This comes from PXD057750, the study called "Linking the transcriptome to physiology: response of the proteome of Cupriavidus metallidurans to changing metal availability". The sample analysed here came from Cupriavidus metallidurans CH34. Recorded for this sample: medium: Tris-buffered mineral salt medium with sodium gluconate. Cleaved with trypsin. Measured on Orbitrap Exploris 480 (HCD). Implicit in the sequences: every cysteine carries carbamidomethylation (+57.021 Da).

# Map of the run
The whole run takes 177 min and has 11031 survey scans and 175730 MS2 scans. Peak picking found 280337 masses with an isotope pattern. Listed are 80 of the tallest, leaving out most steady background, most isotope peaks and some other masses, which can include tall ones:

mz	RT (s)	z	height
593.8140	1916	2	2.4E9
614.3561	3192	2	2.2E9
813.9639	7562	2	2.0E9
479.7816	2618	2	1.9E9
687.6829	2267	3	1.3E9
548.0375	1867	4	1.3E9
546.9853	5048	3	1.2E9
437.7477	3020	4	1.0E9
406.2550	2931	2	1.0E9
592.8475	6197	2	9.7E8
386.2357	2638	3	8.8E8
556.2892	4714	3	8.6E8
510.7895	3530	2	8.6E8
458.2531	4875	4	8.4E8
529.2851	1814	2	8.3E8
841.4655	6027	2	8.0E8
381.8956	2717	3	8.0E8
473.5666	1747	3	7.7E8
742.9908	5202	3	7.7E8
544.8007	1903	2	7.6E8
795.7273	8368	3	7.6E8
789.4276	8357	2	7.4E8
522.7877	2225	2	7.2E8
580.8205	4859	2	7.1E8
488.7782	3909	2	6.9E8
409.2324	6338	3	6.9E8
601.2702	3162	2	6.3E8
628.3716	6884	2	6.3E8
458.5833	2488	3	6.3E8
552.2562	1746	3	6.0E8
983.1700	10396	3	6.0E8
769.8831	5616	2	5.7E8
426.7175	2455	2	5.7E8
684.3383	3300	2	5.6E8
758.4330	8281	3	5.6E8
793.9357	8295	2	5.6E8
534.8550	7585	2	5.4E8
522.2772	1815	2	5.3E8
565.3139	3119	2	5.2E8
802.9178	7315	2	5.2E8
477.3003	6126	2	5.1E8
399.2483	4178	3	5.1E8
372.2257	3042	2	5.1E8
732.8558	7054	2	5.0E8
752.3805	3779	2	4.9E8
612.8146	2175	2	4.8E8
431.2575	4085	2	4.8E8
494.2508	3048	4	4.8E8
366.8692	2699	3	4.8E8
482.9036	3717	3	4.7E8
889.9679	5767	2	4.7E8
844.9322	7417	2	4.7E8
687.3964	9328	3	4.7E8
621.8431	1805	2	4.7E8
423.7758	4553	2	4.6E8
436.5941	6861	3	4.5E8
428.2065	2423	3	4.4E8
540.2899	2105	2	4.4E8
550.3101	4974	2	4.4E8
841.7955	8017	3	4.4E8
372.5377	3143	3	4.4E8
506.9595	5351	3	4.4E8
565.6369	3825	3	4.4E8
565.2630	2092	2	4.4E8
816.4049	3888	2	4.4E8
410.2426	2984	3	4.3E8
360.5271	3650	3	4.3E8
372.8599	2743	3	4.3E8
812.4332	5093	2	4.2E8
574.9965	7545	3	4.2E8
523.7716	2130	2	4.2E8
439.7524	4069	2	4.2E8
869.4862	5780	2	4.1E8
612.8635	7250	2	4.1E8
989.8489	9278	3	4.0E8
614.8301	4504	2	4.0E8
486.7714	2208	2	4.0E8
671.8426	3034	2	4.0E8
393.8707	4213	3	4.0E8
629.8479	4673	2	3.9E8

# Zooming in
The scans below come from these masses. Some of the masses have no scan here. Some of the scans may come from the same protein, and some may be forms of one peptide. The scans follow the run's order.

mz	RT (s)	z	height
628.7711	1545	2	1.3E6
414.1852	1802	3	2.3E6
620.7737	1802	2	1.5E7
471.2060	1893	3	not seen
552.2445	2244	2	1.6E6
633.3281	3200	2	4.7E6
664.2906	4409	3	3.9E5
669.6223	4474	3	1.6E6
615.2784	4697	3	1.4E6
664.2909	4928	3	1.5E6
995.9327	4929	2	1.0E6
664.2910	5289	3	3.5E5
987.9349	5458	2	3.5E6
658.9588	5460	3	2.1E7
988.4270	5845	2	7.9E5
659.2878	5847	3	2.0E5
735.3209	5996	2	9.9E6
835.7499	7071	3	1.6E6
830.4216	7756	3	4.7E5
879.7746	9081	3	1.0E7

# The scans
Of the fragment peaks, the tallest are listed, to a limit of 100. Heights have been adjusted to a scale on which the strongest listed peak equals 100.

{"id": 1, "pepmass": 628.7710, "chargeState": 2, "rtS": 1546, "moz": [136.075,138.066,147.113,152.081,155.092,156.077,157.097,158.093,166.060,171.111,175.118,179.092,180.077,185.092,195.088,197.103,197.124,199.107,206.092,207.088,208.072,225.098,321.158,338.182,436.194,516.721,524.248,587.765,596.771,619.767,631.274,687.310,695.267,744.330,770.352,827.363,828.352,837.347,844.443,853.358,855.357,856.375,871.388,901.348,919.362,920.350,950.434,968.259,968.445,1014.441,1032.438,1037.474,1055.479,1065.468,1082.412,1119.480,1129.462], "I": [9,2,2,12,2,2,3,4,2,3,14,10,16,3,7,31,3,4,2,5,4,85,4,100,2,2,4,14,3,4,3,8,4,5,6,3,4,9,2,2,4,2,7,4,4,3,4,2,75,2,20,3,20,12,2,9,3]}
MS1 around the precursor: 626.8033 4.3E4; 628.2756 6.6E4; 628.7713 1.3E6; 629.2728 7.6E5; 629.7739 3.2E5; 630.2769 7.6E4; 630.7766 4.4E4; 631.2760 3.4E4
Annotated peaks: 136.075 is imm. Y, 157.097 is int SP-CO, 158.093 is y1-NH3, 171.111 is int PT-CO, 175.118 is y1, 185.092 is int SP, 197.103 is a2, 199.107 is int PT, 207.088 is b2-H2O, 225.098 is b2, 321.158 is y2-NH3, 338.182 is y2, 516.721 is y8++, 524.248 is y4, 596.771 is parent-CH4SO++, 619.767 is parent-H2O++, 687.310 is y5, 695.267 is int PTM(+15.99)YAD, 855.357 is b8-CH4SO, 871.388 is y7-CH4SO, 901.348 is b8-H2O, 919.362 is b8, 968.445 is y8-CH4SO, 1014.441 is y8-H2O, 1032.438 is y8, 1055.479 is y9-CH4SO, 1082.412 is b9, 1119.480 is y9
Match: HSPTM(+15.99)YADYR
Match probability: 98%
Source protein: Malate dehydrogenase (mdh, Q1LKG0)

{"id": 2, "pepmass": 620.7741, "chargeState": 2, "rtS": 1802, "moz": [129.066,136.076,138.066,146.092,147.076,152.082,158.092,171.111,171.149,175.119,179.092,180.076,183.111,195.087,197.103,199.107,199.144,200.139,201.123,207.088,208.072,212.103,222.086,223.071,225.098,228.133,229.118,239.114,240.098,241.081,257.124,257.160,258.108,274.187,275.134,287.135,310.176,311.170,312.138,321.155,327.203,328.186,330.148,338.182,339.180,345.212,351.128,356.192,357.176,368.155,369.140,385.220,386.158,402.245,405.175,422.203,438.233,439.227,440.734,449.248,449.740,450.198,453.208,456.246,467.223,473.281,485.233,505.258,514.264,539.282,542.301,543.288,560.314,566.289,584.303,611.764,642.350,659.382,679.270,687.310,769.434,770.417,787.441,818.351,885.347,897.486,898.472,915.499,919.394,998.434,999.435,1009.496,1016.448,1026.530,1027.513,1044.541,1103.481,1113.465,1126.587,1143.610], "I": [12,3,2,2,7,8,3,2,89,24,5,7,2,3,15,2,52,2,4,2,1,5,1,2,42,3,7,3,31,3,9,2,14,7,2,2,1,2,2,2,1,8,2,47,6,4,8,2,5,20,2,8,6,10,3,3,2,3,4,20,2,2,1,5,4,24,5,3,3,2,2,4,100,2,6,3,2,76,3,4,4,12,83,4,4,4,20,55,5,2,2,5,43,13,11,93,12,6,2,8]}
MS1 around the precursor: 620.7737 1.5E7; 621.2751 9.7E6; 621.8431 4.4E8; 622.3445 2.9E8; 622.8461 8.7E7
Compared with scan 1, this peptide measures about 15.99 Da lighter. Recurring here: scan 1's b2, y1, y2 and y5. Shifted by that mass: scan 1's y8 to 1016.448, y9 to 1103.481.
Annotated peaks: 136.076 is imm. Y, 158.092 is y1-NH3, 175.119 is y1, 197.103 is a2, 207.088 is b2-H2O, 225.098 is b2, 321.155 is y2-NH3, 338.182 is y2, 453.208 is y3, 611.764 is parent-H2O++, 687.310 is y5, 818.351 is y6, 885.347 is b8-H2O, 919.394 is y7, 998.434 is y8-H2O, 999.435 is y8-H2O 13C, 1016.448 is y8, 1103.481 is y9
Match: HSPTMYADYR
Match probability: 99%
Source protein: Malate dehydrogenase (mdh, Q1LKG0)

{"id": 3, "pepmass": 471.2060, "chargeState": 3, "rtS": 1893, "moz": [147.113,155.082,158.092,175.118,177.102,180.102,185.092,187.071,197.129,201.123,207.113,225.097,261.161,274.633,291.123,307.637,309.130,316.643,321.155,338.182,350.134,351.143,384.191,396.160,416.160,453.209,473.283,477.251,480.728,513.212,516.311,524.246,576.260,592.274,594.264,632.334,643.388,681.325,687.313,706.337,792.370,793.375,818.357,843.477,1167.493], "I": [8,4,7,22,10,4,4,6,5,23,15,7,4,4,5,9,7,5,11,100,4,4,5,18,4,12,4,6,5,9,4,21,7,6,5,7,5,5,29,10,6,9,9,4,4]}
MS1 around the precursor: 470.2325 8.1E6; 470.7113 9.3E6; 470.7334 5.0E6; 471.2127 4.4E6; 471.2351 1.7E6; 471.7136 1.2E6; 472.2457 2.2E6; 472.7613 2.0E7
Relative to scan 2, this peptide measures about 171.06 Da heavier. Recurring here: scan 2's y1, y2, y3, y5 and y6. Shifted by that mass: scan 2's b2 to 396.160 (b4 here).
Annotated peaks: 158.092 is y1-NH3, 175.118 is y1, 185.092 is int SP, 187.071 is int AD, 225.097 is int HS, 291.123 is b3-H2O, 309.130 is b3, 321.155 is y2-NH3, 338.182 is y2, 350.134 is int YAD, 396.160 is b4, 453.209 is y3, 524.246 is y4, 576.260 is b6-H2O, 594.264 is b6, 687.313 is y5, 818.357 is y6
Match: GNHSPTMYADYR
Match probability: 99%
Source protein: Malate dehydrogenase (mdh, Q1LKG0)

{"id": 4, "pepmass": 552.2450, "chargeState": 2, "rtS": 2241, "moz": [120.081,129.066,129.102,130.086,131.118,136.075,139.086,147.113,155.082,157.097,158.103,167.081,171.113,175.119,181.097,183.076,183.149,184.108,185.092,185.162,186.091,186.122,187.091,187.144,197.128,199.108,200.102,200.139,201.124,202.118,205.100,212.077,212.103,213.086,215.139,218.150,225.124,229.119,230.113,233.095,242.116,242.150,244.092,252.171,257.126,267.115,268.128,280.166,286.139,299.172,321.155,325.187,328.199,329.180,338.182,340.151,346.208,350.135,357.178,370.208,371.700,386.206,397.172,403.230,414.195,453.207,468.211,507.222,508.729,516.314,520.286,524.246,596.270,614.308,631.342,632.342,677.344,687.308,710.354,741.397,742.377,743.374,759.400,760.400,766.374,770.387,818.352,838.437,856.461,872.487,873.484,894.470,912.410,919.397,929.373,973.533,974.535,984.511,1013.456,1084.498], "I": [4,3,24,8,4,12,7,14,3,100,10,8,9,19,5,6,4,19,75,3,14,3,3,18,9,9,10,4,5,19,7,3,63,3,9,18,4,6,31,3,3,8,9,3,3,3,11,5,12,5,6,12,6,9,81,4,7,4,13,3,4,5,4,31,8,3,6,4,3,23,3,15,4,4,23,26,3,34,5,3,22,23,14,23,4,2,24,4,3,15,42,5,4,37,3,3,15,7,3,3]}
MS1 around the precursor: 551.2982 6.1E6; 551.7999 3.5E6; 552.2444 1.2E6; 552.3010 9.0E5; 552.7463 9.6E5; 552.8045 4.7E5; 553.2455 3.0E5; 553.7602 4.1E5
Against scan 2, this peptide measures about 137.06 Da lighter. The peaks in common include that scan's y1, y2, y3, y5, y6 and y7.
Annotated peaks: 136.075 is imm. Y, 157.097 is a2, 167.081 is b2-H2O, 175.119 is y1, 185.092 is b2, 268.128 is b3-H2O, 286.139 is b3, 321.155 is y2-NH3, 338.182 is y2, 350.135 is int YAD, 453.207 is y3, 507.222 is y4-NH3, 508.729 is y8++, 524.246 is y4, 687.308 is y5, 818.352 is y6, 919.397 is y7, 929.373 is b8
Match: SPTMYADYR
Match probability: 99%
Source protein: Malate dehydrogenase (mdh, Q1LKG0)

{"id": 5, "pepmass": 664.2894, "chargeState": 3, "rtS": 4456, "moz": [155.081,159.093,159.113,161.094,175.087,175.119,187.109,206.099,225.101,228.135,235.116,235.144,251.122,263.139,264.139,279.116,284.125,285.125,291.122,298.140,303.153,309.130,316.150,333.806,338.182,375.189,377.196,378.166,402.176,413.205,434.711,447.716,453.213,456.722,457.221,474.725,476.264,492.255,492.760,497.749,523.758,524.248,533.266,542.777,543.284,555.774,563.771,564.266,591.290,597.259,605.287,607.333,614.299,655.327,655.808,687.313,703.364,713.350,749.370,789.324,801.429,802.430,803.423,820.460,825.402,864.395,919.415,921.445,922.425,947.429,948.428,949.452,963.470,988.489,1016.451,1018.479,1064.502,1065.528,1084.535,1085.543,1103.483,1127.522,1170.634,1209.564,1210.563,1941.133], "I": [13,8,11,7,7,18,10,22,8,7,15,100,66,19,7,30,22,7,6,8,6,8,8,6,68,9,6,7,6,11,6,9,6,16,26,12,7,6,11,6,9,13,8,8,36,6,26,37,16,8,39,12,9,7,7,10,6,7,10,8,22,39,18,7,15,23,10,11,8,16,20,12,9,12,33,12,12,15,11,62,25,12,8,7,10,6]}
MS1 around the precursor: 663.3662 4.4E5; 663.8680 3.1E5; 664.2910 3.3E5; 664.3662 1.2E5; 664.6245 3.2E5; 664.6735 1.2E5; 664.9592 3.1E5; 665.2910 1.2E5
Relative to scan 1, this peptide measures about 734.32 Da heavier. The peaks in common include that scan's y1, y2, y4 and y5.
Annotated peaks: 159.093 is imm. W, 175.119 is y1, 338.182 is y2, 453.213 is y3, 524.248 is y4, 687.313 is y5, 919.415 is y7, 922.425 is y15++, 1016.451 is y8, 1103.483 is y9
Match: M(+15.99)FVWGNHSPTMYADYR
Match probability: 85%
Other possibilities: something else, probability 15%
Source protein: Malate dehydrogenase (mdh, Q1LKG0)

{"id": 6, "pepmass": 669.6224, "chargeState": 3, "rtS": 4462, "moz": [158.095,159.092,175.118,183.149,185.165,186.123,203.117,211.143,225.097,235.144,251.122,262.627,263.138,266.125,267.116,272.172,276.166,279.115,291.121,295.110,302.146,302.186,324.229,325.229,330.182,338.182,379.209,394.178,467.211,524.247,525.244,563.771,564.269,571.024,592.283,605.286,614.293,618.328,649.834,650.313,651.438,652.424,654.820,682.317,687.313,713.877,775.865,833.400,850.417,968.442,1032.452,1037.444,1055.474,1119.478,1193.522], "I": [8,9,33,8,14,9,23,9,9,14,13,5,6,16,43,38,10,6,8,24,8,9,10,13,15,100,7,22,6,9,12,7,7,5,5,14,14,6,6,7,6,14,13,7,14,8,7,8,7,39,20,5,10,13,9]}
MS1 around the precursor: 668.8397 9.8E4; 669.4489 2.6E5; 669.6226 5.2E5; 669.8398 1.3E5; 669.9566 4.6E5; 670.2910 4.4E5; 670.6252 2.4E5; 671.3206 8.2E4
Compared with scan 5, this peptide measures about 16.00 Da heavier. Shared peaks include that scan's y1, y2, y4 and y5. Shifted by that mass: scan 5's y8 to 1032.452, y9 to 1119.478.
Annotated peaks: 158.095 is y1-NH3, 159.092 is imm. W, 175.118 is y1, 262.627 is y4++, 267.116 is a2, 295.110 is b2, 330.182 is b3-CH4SO, 338.182 is y2, 394.178 is b3, 524.247 is y4, 687.313 is y5, 968.442 is y8-CH4SO, 1032.452 is y8, 1055.474 is y9-CH4SO, 1119.478 is y9
Match: M(+15.99)FVWGNHSPTM(+15.99)YADYR
Match probability: 99%
Source protein: Malate dehydrogenase (mdh, Q1LKG0)

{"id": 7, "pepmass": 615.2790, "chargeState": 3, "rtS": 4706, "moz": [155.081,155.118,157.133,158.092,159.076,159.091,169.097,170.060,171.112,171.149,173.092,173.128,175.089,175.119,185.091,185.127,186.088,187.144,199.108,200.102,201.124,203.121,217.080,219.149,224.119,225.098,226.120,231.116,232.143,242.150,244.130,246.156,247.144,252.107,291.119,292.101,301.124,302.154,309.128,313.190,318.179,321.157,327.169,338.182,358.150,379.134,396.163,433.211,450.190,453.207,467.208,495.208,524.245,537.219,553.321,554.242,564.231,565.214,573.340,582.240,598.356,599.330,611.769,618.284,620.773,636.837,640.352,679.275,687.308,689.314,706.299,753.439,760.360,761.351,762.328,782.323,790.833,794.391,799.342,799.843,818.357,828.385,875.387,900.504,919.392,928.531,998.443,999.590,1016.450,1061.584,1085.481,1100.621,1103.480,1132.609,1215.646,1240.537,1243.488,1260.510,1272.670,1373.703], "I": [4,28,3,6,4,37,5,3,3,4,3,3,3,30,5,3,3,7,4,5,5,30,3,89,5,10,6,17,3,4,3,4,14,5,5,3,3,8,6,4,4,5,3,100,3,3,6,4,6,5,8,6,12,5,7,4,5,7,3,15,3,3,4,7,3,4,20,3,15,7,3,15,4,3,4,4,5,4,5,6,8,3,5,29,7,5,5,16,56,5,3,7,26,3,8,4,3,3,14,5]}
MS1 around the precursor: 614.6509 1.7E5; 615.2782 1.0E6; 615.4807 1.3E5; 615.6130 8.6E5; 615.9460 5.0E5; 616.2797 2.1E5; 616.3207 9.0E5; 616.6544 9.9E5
Relative to scan 3, this peptide measures about 432.22 Da heavier. The peaks in common include that scan's y1, y2, y3, y4 and y5. Shifted by that mass: that scan's b4 to 828.385 (b7 here).
Annotated peaks: 158.092 is y1-NH3, 159.091 is imm. W, 171.112 is int PT-CO, 175.119 is y1, 185.091 is int SP, 199.108 is int PT, 219.149 is a2, 225.098 is int HS, 247.144 is b2, 252.107 is int NH, 309.128 is int GNH, 321.157 is y2-NH3, 338.182 is y2, 358.150 is int WGN, 396.163 is int GNHS, 453.207 is y3, 495.208 is int WGNH, 524.245 is y4, 611.769 is y10-H2O++, 620.773 is y10++, 679.275 is int PTMYAD, 687.308 is y5, 706.299 is y12++, 790.833 is y13-NH3++, 799.342 is y13++, 799.843 is y13++ 13C, 828.385 is b7, 919.392 is y7, 998.443 is y8-H2O, 1016.450 is y8, 1103.480 is y9, 1240.537 is y10
Match: FVWGNHSPTMYADYR
Match probability: 99%
Source protein: Malate dehydrogenase (mdh, Q1LKG0)

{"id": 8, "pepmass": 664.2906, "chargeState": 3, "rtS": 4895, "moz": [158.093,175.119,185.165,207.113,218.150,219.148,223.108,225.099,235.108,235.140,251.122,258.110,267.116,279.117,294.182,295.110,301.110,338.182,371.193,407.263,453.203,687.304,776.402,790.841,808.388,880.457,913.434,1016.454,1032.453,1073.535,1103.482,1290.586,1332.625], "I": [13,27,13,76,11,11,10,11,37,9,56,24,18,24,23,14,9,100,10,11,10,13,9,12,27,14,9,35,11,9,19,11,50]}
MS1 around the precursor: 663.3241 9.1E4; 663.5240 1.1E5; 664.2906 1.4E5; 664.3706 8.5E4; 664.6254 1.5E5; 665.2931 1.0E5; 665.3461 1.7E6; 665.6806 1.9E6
Same precursor as scan 5, but 7 min later. The peaks in common include scan 5's y1, y2, y3, y5, y8 and y9.
Annotated peaks: 158.093 is y1-NH3, 175.119 is y1, 267.116 is a2, 295.110 is b2, 338.182 is y2, 453.203 is y3, 687.304 is y5, 790.841 is y13-NH3++, 1016.454 is y8, 1103.482 is y9
Match: M(+15.99)FVWGNHSPTMYADYR
Match probability: 90%
Source protein: Malate dehydrogenase (mdh, Q1LKG0)

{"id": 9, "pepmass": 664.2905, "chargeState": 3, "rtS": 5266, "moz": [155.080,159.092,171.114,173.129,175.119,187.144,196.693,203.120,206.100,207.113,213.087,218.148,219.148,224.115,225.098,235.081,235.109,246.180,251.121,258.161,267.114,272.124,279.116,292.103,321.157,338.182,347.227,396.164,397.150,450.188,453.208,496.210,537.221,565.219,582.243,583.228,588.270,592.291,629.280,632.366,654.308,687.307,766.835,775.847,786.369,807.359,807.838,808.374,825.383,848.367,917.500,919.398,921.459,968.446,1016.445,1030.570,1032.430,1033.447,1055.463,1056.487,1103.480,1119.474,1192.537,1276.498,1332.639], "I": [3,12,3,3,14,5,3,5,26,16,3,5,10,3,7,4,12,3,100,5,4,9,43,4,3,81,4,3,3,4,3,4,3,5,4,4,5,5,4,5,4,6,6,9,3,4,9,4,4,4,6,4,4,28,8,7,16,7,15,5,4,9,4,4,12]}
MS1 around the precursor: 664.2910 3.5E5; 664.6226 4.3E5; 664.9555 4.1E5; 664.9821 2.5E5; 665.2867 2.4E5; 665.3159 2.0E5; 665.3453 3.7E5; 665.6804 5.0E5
Same precursor as scan 8, but 6 min later. A modification may sit on another residue here, which would move the fragments between the two sites. The peaks in common include that scan's y1, y2, y3 and y5.
Annotated peaks: 159.092 is imm. W, 175.119 is y1, 207.113 is int YA-CO, 225.098 is int HS, 235.109 is int YA, 251.121 is a2, 279.116 is b2, 321.157 is y2-NH3, 338.182 is y2, 396.164 is int GNHS, 453.208 is y3, 687.307 is y5, 848.367 is y14-NH3++, 968.446 is y8-CH4SO, 1119.474 is y9, 1192.537 is y10-CH4SO
Match: MFVWGNHSPTM(+15.99)YADYR
Match probability: 95%
Source protein: Malate dehydrogenase (mdh, Q1LKG0)

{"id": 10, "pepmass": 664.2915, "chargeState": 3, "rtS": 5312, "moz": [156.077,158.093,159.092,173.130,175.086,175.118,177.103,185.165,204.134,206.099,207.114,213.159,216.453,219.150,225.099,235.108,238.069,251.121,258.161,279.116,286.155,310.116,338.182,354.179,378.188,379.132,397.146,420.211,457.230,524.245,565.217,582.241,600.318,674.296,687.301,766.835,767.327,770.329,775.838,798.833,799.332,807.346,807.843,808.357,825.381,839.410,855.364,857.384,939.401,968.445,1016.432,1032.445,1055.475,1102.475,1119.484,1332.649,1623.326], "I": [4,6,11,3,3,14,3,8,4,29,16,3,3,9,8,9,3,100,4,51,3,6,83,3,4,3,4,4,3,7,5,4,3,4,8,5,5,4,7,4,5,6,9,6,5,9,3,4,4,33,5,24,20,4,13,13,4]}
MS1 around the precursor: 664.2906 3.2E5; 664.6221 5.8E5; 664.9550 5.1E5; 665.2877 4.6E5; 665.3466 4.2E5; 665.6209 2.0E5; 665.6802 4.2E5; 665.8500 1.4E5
Same precursor as scan 8, but 7 min later. A modification may sit on another residue here, which would move the fragments between the two sites. Shared peaks include that scan's y1, y2 and y5.
Annotated peaks: 158.093 is y1-NH3, 159.092 is imm. W, 175.118 is y1, 207.114 is int YA-CO, 225.099 is int HS, 235.108 is int YA, 251.121 is a2, 258.161 is int VW-CO, 279.116 is b2, 286.155 is int VW, 338.182 is y2, 378.188 is b3, 524.245 is y4, 687.301 is y5, 798.833 is y13-NH3++, 799.332 is y13-NH3++ 13C, 807.346 is y13++, 807.843 is y13++ 13C, 855.364 is b7-NH3, 968.445 is y8-CH4SO, 1032.445 is y8, 1055.475 is y9-CH4SO, 1119.484 is y9
Match: MFVWGNHSPTM(+15.99)YADYR
Match probability: 99%
Source protein: Malate dehydrogenase (mdh, Q1LKG0)

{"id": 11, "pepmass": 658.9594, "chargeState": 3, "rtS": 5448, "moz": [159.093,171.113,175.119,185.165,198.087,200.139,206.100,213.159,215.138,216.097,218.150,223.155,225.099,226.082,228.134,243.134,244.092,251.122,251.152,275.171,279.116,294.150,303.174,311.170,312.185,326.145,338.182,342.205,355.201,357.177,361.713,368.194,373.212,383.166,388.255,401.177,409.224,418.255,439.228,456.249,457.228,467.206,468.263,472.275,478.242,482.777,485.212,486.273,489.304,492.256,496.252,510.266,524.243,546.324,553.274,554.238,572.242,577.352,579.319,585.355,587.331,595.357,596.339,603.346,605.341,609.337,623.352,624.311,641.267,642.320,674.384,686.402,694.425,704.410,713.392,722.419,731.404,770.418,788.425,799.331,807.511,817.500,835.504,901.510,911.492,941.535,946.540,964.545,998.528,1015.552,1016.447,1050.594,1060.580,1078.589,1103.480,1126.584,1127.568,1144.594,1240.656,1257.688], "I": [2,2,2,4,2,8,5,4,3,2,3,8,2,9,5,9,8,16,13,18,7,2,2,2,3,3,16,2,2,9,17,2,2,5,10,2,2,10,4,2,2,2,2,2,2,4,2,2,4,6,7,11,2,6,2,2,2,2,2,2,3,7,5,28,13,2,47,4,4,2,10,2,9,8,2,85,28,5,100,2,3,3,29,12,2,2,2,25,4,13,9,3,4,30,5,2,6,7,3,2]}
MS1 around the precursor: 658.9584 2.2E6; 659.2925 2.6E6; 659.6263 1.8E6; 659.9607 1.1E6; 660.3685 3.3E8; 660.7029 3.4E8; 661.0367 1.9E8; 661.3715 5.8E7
Compared with scan 5, the neutral mass is about 15.99 Da lighter. The peaks in common include scan 5's y1, y2, y4, y8 and y9.
Annotated peaks: 159.093 is imm. W, 175.119 is y1, 251.122 is a2, 279.116 is b2, 338.182 is y2, 524.243 is y4, 1016.447 is y8, 1103.480 is y9
Match: MFVWGNHSPTMYADYR
Match probability: 90%
Source protein: Malate dehydrogenase (mdh, Q1LKG0)

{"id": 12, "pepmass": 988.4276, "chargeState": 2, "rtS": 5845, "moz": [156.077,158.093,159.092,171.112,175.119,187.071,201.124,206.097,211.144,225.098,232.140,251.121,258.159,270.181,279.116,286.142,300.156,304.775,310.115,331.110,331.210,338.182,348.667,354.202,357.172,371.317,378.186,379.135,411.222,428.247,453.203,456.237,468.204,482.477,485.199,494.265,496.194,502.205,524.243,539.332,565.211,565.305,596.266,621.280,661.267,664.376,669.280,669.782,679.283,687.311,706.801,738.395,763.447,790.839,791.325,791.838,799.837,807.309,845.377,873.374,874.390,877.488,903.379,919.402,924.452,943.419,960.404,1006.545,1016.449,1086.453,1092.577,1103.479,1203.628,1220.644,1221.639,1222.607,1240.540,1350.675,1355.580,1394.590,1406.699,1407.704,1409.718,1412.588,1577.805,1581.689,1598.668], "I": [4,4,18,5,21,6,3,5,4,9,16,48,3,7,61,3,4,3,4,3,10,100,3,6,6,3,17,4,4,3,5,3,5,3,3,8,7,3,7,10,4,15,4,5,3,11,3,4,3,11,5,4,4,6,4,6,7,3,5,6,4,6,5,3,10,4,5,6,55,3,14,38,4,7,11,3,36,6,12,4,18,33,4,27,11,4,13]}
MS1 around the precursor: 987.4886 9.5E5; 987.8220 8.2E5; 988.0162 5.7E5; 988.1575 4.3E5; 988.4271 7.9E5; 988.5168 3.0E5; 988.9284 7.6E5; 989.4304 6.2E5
Compared with scan 11, the neutral mass is about 0.98 Da heavier. Shared peaks include scan 11's b2, y1, y2, y4, y8 and y9.
Annotated peaks: 158.093 is y1-NH3, 159.092 is imm. W, 175.119 is y1, 187.071 is int AD, 225.098 is int HS, 251.121 is a2, 279.116 is b2, 310.115 is int GN(+0.98)H, 338.182 is y2, 378.186 is b3, 453.203 is y3, 496.194 is int WGN(+0.98)H, 524.243 is y4, 621.280 is b5, 669.280 is y11-H2O++, 669.782 is y11-NH3++, 687.311 is y5, 706.801 is y12++, 790.839 is y13-H2O++, 791.325 is y13-NH3++, 799.837 is y13++, 845.377 is a7, 873.374 is b7, 919.402 is y7, 960.404 is b8, 1016.449 is y8, 1086.453 is y9-NH3, 1103.479 is y9, 1240.540 is y10, 1355.580 is y11, 1394.590 is y12-H2O, 1412.588 is y12, 1598.668 is y13
Match: MFVWGN(+0.98)HSPTMYADYR
Match probability: 99%
Source protein: Malate dehydrogenase (mdh, Q1LKG0)

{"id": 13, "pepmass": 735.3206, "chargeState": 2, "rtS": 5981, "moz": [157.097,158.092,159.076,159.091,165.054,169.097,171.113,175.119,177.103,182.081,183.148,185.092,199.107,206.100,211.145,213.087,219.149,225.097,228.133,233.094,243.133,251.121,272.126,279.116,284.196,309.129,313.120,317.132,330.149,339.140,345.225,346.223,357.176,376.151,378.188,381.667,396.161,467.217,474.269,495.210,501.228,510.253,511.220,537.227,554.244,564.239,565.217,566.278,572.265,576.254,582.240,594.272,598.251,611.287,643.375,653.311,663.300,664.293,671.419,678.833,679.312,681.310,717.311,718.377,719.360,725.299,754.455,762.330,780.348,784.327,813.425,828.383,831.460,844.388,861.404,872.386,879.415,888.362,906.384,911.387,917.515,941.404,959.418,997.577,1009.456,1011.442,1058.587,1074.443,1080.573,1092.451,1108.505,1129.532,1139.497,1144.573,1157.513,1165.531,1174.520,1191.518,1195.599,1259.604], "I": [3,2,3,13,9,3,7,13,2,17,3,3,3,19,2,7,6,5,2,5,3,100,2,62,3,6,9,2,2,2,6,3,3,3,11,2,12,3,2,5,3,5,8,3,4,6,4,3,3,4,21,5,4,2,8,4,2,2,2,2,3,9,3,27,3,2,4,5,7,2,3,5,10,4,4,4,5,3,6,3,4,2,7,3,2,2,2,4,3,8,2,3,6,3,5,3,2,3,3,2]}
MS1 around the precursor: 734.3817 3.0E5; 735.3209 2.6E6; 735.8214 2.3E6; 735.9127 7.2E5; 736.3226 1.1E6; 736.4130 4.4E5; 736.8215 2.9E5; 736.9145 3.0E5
Against scan 11, the neutral mass is about 505.23 Da lighter. Recurring here: scan 11's b2. Moved by the same mass: scan 11's y8 to 511.220 (y4 here), y9 to 598.251 (y5 here).
Annotated peaks: 157.097 is int SP-CO, 159.091 is imm. W, 171.113 is int PT-CO, 182.081 is y1, 185.092 is int SP, 199.107 is int PT, 225.097 is int HS, 233.094 is int TM, 251.121 is a2, 279.116 is b2, 309.129 is int GNH, 313.120 is y2, 330.149 is int PTM, 339.140 is int NHS, 378.188 is b3, 396.161 is y3-H2O, 495.210 is int WGNH, 511.220 is y4, 598.251 is y5, 717.311 is b6-H2O, 844.388 is a7, 872.386 is b7, 888.362 is y8-H2O, 906.384 is y8, 941.404 is b8-H2O, 959.418 is b8, 1074.443 is y9-H2O, 1092.451 is y9, 1139.497 is b10-H2O, 1157.513 is b10, 1191.518 is y10
Match: MFVWGNHSPTMY
Match probability: 99%
Source protein: Malate dehydrogenase (mdh, Q1LKG0)

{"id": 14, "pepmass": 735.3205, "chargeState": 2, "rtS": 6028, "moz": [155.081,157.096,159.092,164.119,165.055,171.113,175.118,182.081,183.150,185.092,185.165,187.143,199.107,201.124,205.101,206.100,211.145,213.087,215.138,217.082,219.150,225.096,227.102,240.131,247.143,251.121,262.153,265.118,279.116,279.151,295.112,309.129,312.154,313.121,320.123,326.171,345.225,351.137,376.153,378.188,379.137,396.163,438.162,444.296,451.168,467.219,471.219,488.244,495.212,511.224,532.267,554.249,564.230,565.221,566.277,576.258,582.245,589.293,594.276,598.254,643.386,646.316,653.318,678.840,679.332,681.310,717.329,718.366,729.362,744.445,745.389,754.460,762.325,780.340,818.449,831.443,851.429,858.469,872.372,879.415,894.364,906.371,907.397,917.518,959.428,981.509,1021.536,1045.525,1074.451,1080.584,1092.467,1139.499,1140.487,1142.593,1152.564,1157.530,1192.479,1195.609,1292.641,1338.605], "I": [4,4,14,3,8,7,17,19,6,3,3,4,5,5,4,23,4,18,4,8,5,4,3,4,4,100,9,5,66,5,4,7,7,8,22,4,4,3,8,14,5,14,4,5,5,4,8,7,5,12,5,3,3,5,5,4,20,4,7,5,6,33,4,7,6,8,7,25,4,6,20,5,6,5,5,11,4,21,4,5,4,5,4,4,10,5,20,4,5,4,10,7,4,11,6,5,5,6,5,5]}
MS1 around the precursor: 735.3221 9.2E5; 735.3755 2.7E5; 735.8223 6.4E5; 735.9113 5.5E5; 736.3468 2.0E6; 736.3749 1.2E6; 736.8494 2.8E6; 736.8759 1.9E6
The same precursor as scan 13. The peaks in common include that scan's b8, b10, y1, y2, y4, y5, y8 and y9.
Annotated peaks: 159.092 is imm. W, 182.081 is y1, 251.121 is a2, 279.116 is b2, 295.112 is y2-H2O, 309.129 is int GNH, 313.121 is y2, 378.188 is b3, 396.163 is y3-H2O, 495.212 is int WGNH, 511.224 is y4, 598.254 is y5, 717.329 is b6-H2O, 872.372 is b7, 906.371 is y8, 959.428 is b8, 1074.451 is y9-H2O, 1092.467 is y9, 1139.499 is b10-H2O, 1140.487 is b10-NH3, 1157.530 is b10, 1338.605 is y11
Match: MFVWGNHSPTMY
Match probability: 99%
Source protein: Malate dehydrogenase (mdh, Q1LKG0)

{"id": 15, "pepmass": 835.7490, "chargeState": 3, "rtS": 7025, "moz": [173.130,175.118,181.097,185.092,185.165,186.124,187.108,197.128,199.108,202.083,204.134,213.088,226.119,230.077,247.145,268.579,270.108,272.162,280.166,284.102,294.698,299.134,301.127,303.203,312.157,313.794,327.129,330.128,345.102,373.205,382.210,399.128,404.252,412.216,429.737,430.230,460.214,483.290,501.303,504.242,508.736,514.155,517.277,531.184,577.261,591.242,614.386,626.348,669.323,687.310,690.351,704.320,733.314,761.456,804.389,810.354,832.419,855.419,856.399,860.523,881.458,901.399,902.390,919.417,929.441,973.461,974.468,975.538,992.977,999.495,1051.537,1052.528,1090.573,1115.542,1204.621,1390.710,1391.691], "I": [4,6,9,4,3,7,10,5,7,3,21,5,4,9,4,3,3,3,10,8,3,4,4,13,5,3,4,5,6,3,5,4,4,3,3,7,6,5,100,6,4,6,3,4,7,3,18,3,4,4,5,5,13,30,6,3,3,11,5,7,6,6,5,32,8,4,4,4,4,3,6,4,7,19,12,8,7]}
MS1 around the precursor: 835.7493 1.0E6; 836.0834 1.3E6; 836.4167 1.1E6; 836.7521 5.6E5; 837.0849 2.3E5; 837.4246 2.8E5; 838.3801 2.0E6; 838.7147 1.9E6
Annotated peaks: 181.097 is int PT-H2O, 185.092 is int DP-CO, 186.124 is y2-H2O, 187.108 is b2, 197.128 is int PV, 199.108 is int PT, 202.083 is int ND-CO, 204.134 is y2, 213.088 is int DP, 230.077 is int ND, 247.145 is int VF, 301.127 is int WN, 303.203 is y3, 312.157 is int DPV, 327.129 is int NDP, 330.128 is int N(+0.98)DV, 345.102 is int NN(+0.98)D, 404.252 is y4, 412.216 is b4-H2O, 430.230 is b4, 460.214 is b8++, 483.290 is y5-H2O, 501.303 is y5, 508.736 is b9++, 531.184 is int WNN(+0.98)D, 577.261 is b5, 614.386 is y6, 626.348 is b6-CH4SO, 690.351 is b6, 761.456 is y7, 804.389 is b7, 855.419 is b8-CH4SO, 860.523 is y8, 901.399 is b8-H2O, 902.390 is b8-NH3, 919.417 is b8, 975.538 is y9, 1051.537 is b10-CH4SO, 1090.573 is y10, 1115.542 is b10, 1204.621 is y11, 1390.710 is y12
Match: SVKDM(+15.99)INDPVWNN(+0.98)DVFLPTVGK
Match probability: 90%
Other possibilities: SVKDM(+15.99)INDPVWN(+0.98)NDVFLPTVGK, probability 5%
The doubt is over which residue is modified.
Source protein: Malate dehydrogenase (mdh, Q1LKG0)

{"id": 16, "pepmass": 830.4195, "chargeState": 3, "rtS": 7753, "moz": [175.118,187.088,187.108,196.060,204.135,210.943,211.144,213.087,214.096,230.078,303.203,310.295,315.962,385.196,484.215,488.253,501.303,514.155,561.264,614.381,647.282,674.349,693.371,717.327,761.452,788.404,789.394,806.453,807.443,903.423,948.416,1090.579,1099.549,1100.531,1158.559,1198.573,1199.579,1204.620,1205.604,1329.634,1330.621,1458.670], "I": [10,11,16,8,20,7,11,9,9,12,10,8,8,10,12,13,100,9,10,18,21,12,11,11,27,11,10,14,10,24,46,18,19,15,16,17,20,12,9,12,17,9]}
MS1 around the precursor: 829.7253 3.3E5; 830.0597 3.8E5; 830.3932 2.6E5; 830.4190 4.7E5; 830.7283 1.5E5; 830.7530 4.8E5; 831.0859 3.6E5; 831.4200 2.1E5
Against scan 15, the neutral mass is about 15.99 Da lighter. The peaks in common include that scan's b2, y2, y3, y5, y6, y7, y10 and y11. Moved by the same mass: that scan's b5 to 561.264, b6 to 674.349, b7 to 788.404, b8 to 903.423, b10 to 1099.549.
Annotated peaks: 187.108 is b2, 204.135 is y2, 211.144 is int LP, 213.087 is int DP, 230.078 is int ND, 303.203 is y3, 488.253 is int KDMI, 501.303 is y5, 561.264 is b5, 614.381 is y6, 674.349 is b6, 761.452 is y7, 788.404 is b7, 903.423 is b8, 1090.579 is y10, 1099.549 is b10, 1204.620 is y11
Match: SVKDMINDPVWNN(+0.98)DVFLPTVGK
Match probability: 85%
Other possibilities: something else, probability 15%
Source protein: Malate dehydrogenase (mdh, Q1LKG0)

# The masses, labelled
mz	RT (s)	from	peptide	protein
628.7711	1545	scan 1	HSPTM(+15.99)YADYR	mdh
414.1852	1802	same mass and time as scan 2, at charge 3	HSPTMYADYR	mdh
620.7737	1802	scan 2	HSPTMYADYR	mdh
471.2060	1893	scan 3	GNHSPTMYADYR	mdh
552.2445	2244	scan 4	SPTMYADYR	mdh
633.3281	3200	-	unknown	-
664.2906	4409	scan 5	M(+15.99)FVWGNHSPTMYADYR	mdh
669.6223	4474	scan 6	M(+15.99)FVWGNHSPTM(+15.99)YADYR	mdh
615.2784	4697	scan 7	FVWGNHSPTMYADYR	mdh
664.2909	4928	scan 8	M(+15.99)FVWGNHSPTMYADYR	mdh
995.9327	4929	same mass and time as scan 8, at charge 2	M(+15.99)FVWGNHSPTMYADYR	mdh
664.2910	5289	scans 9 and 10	MFVWGNHSPTM(+15.99)YADYR	mdh
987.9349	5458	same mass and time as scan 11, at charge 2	MFVWGNHSPTMYADYR	mdh
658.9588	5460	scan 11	MFVWGNHSPTMYADYR	mdh
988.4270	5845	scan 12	MFVWGN(+0.98)HSPTMYADYR	mdh
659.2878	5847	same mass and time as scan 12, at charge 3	MFVWGN(+0.98)HSPTMYADYR	mdh
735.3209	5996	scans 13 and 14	MFVWGNHSPTMY	mdh
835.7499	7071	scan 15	SVKDM(+15.99)INDPVWNN(+0.98)DVFLPTVGK (site uncertain)	mdh
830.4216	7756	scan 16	SVKDMINDPVWNN(+0.98)DVFLPTVGK	mdh
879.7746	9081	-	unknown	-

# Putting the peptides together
- Scans 1, 2, 3, 4, 5, 6, 7, 8, 9, 10, 11, 12, 13, 14, 15 and 16: 7 peptides of Malate dehydrogenase (mdh, Q1LKG0). These scans cover residues 182-197 and 205-226 of its 327 residues.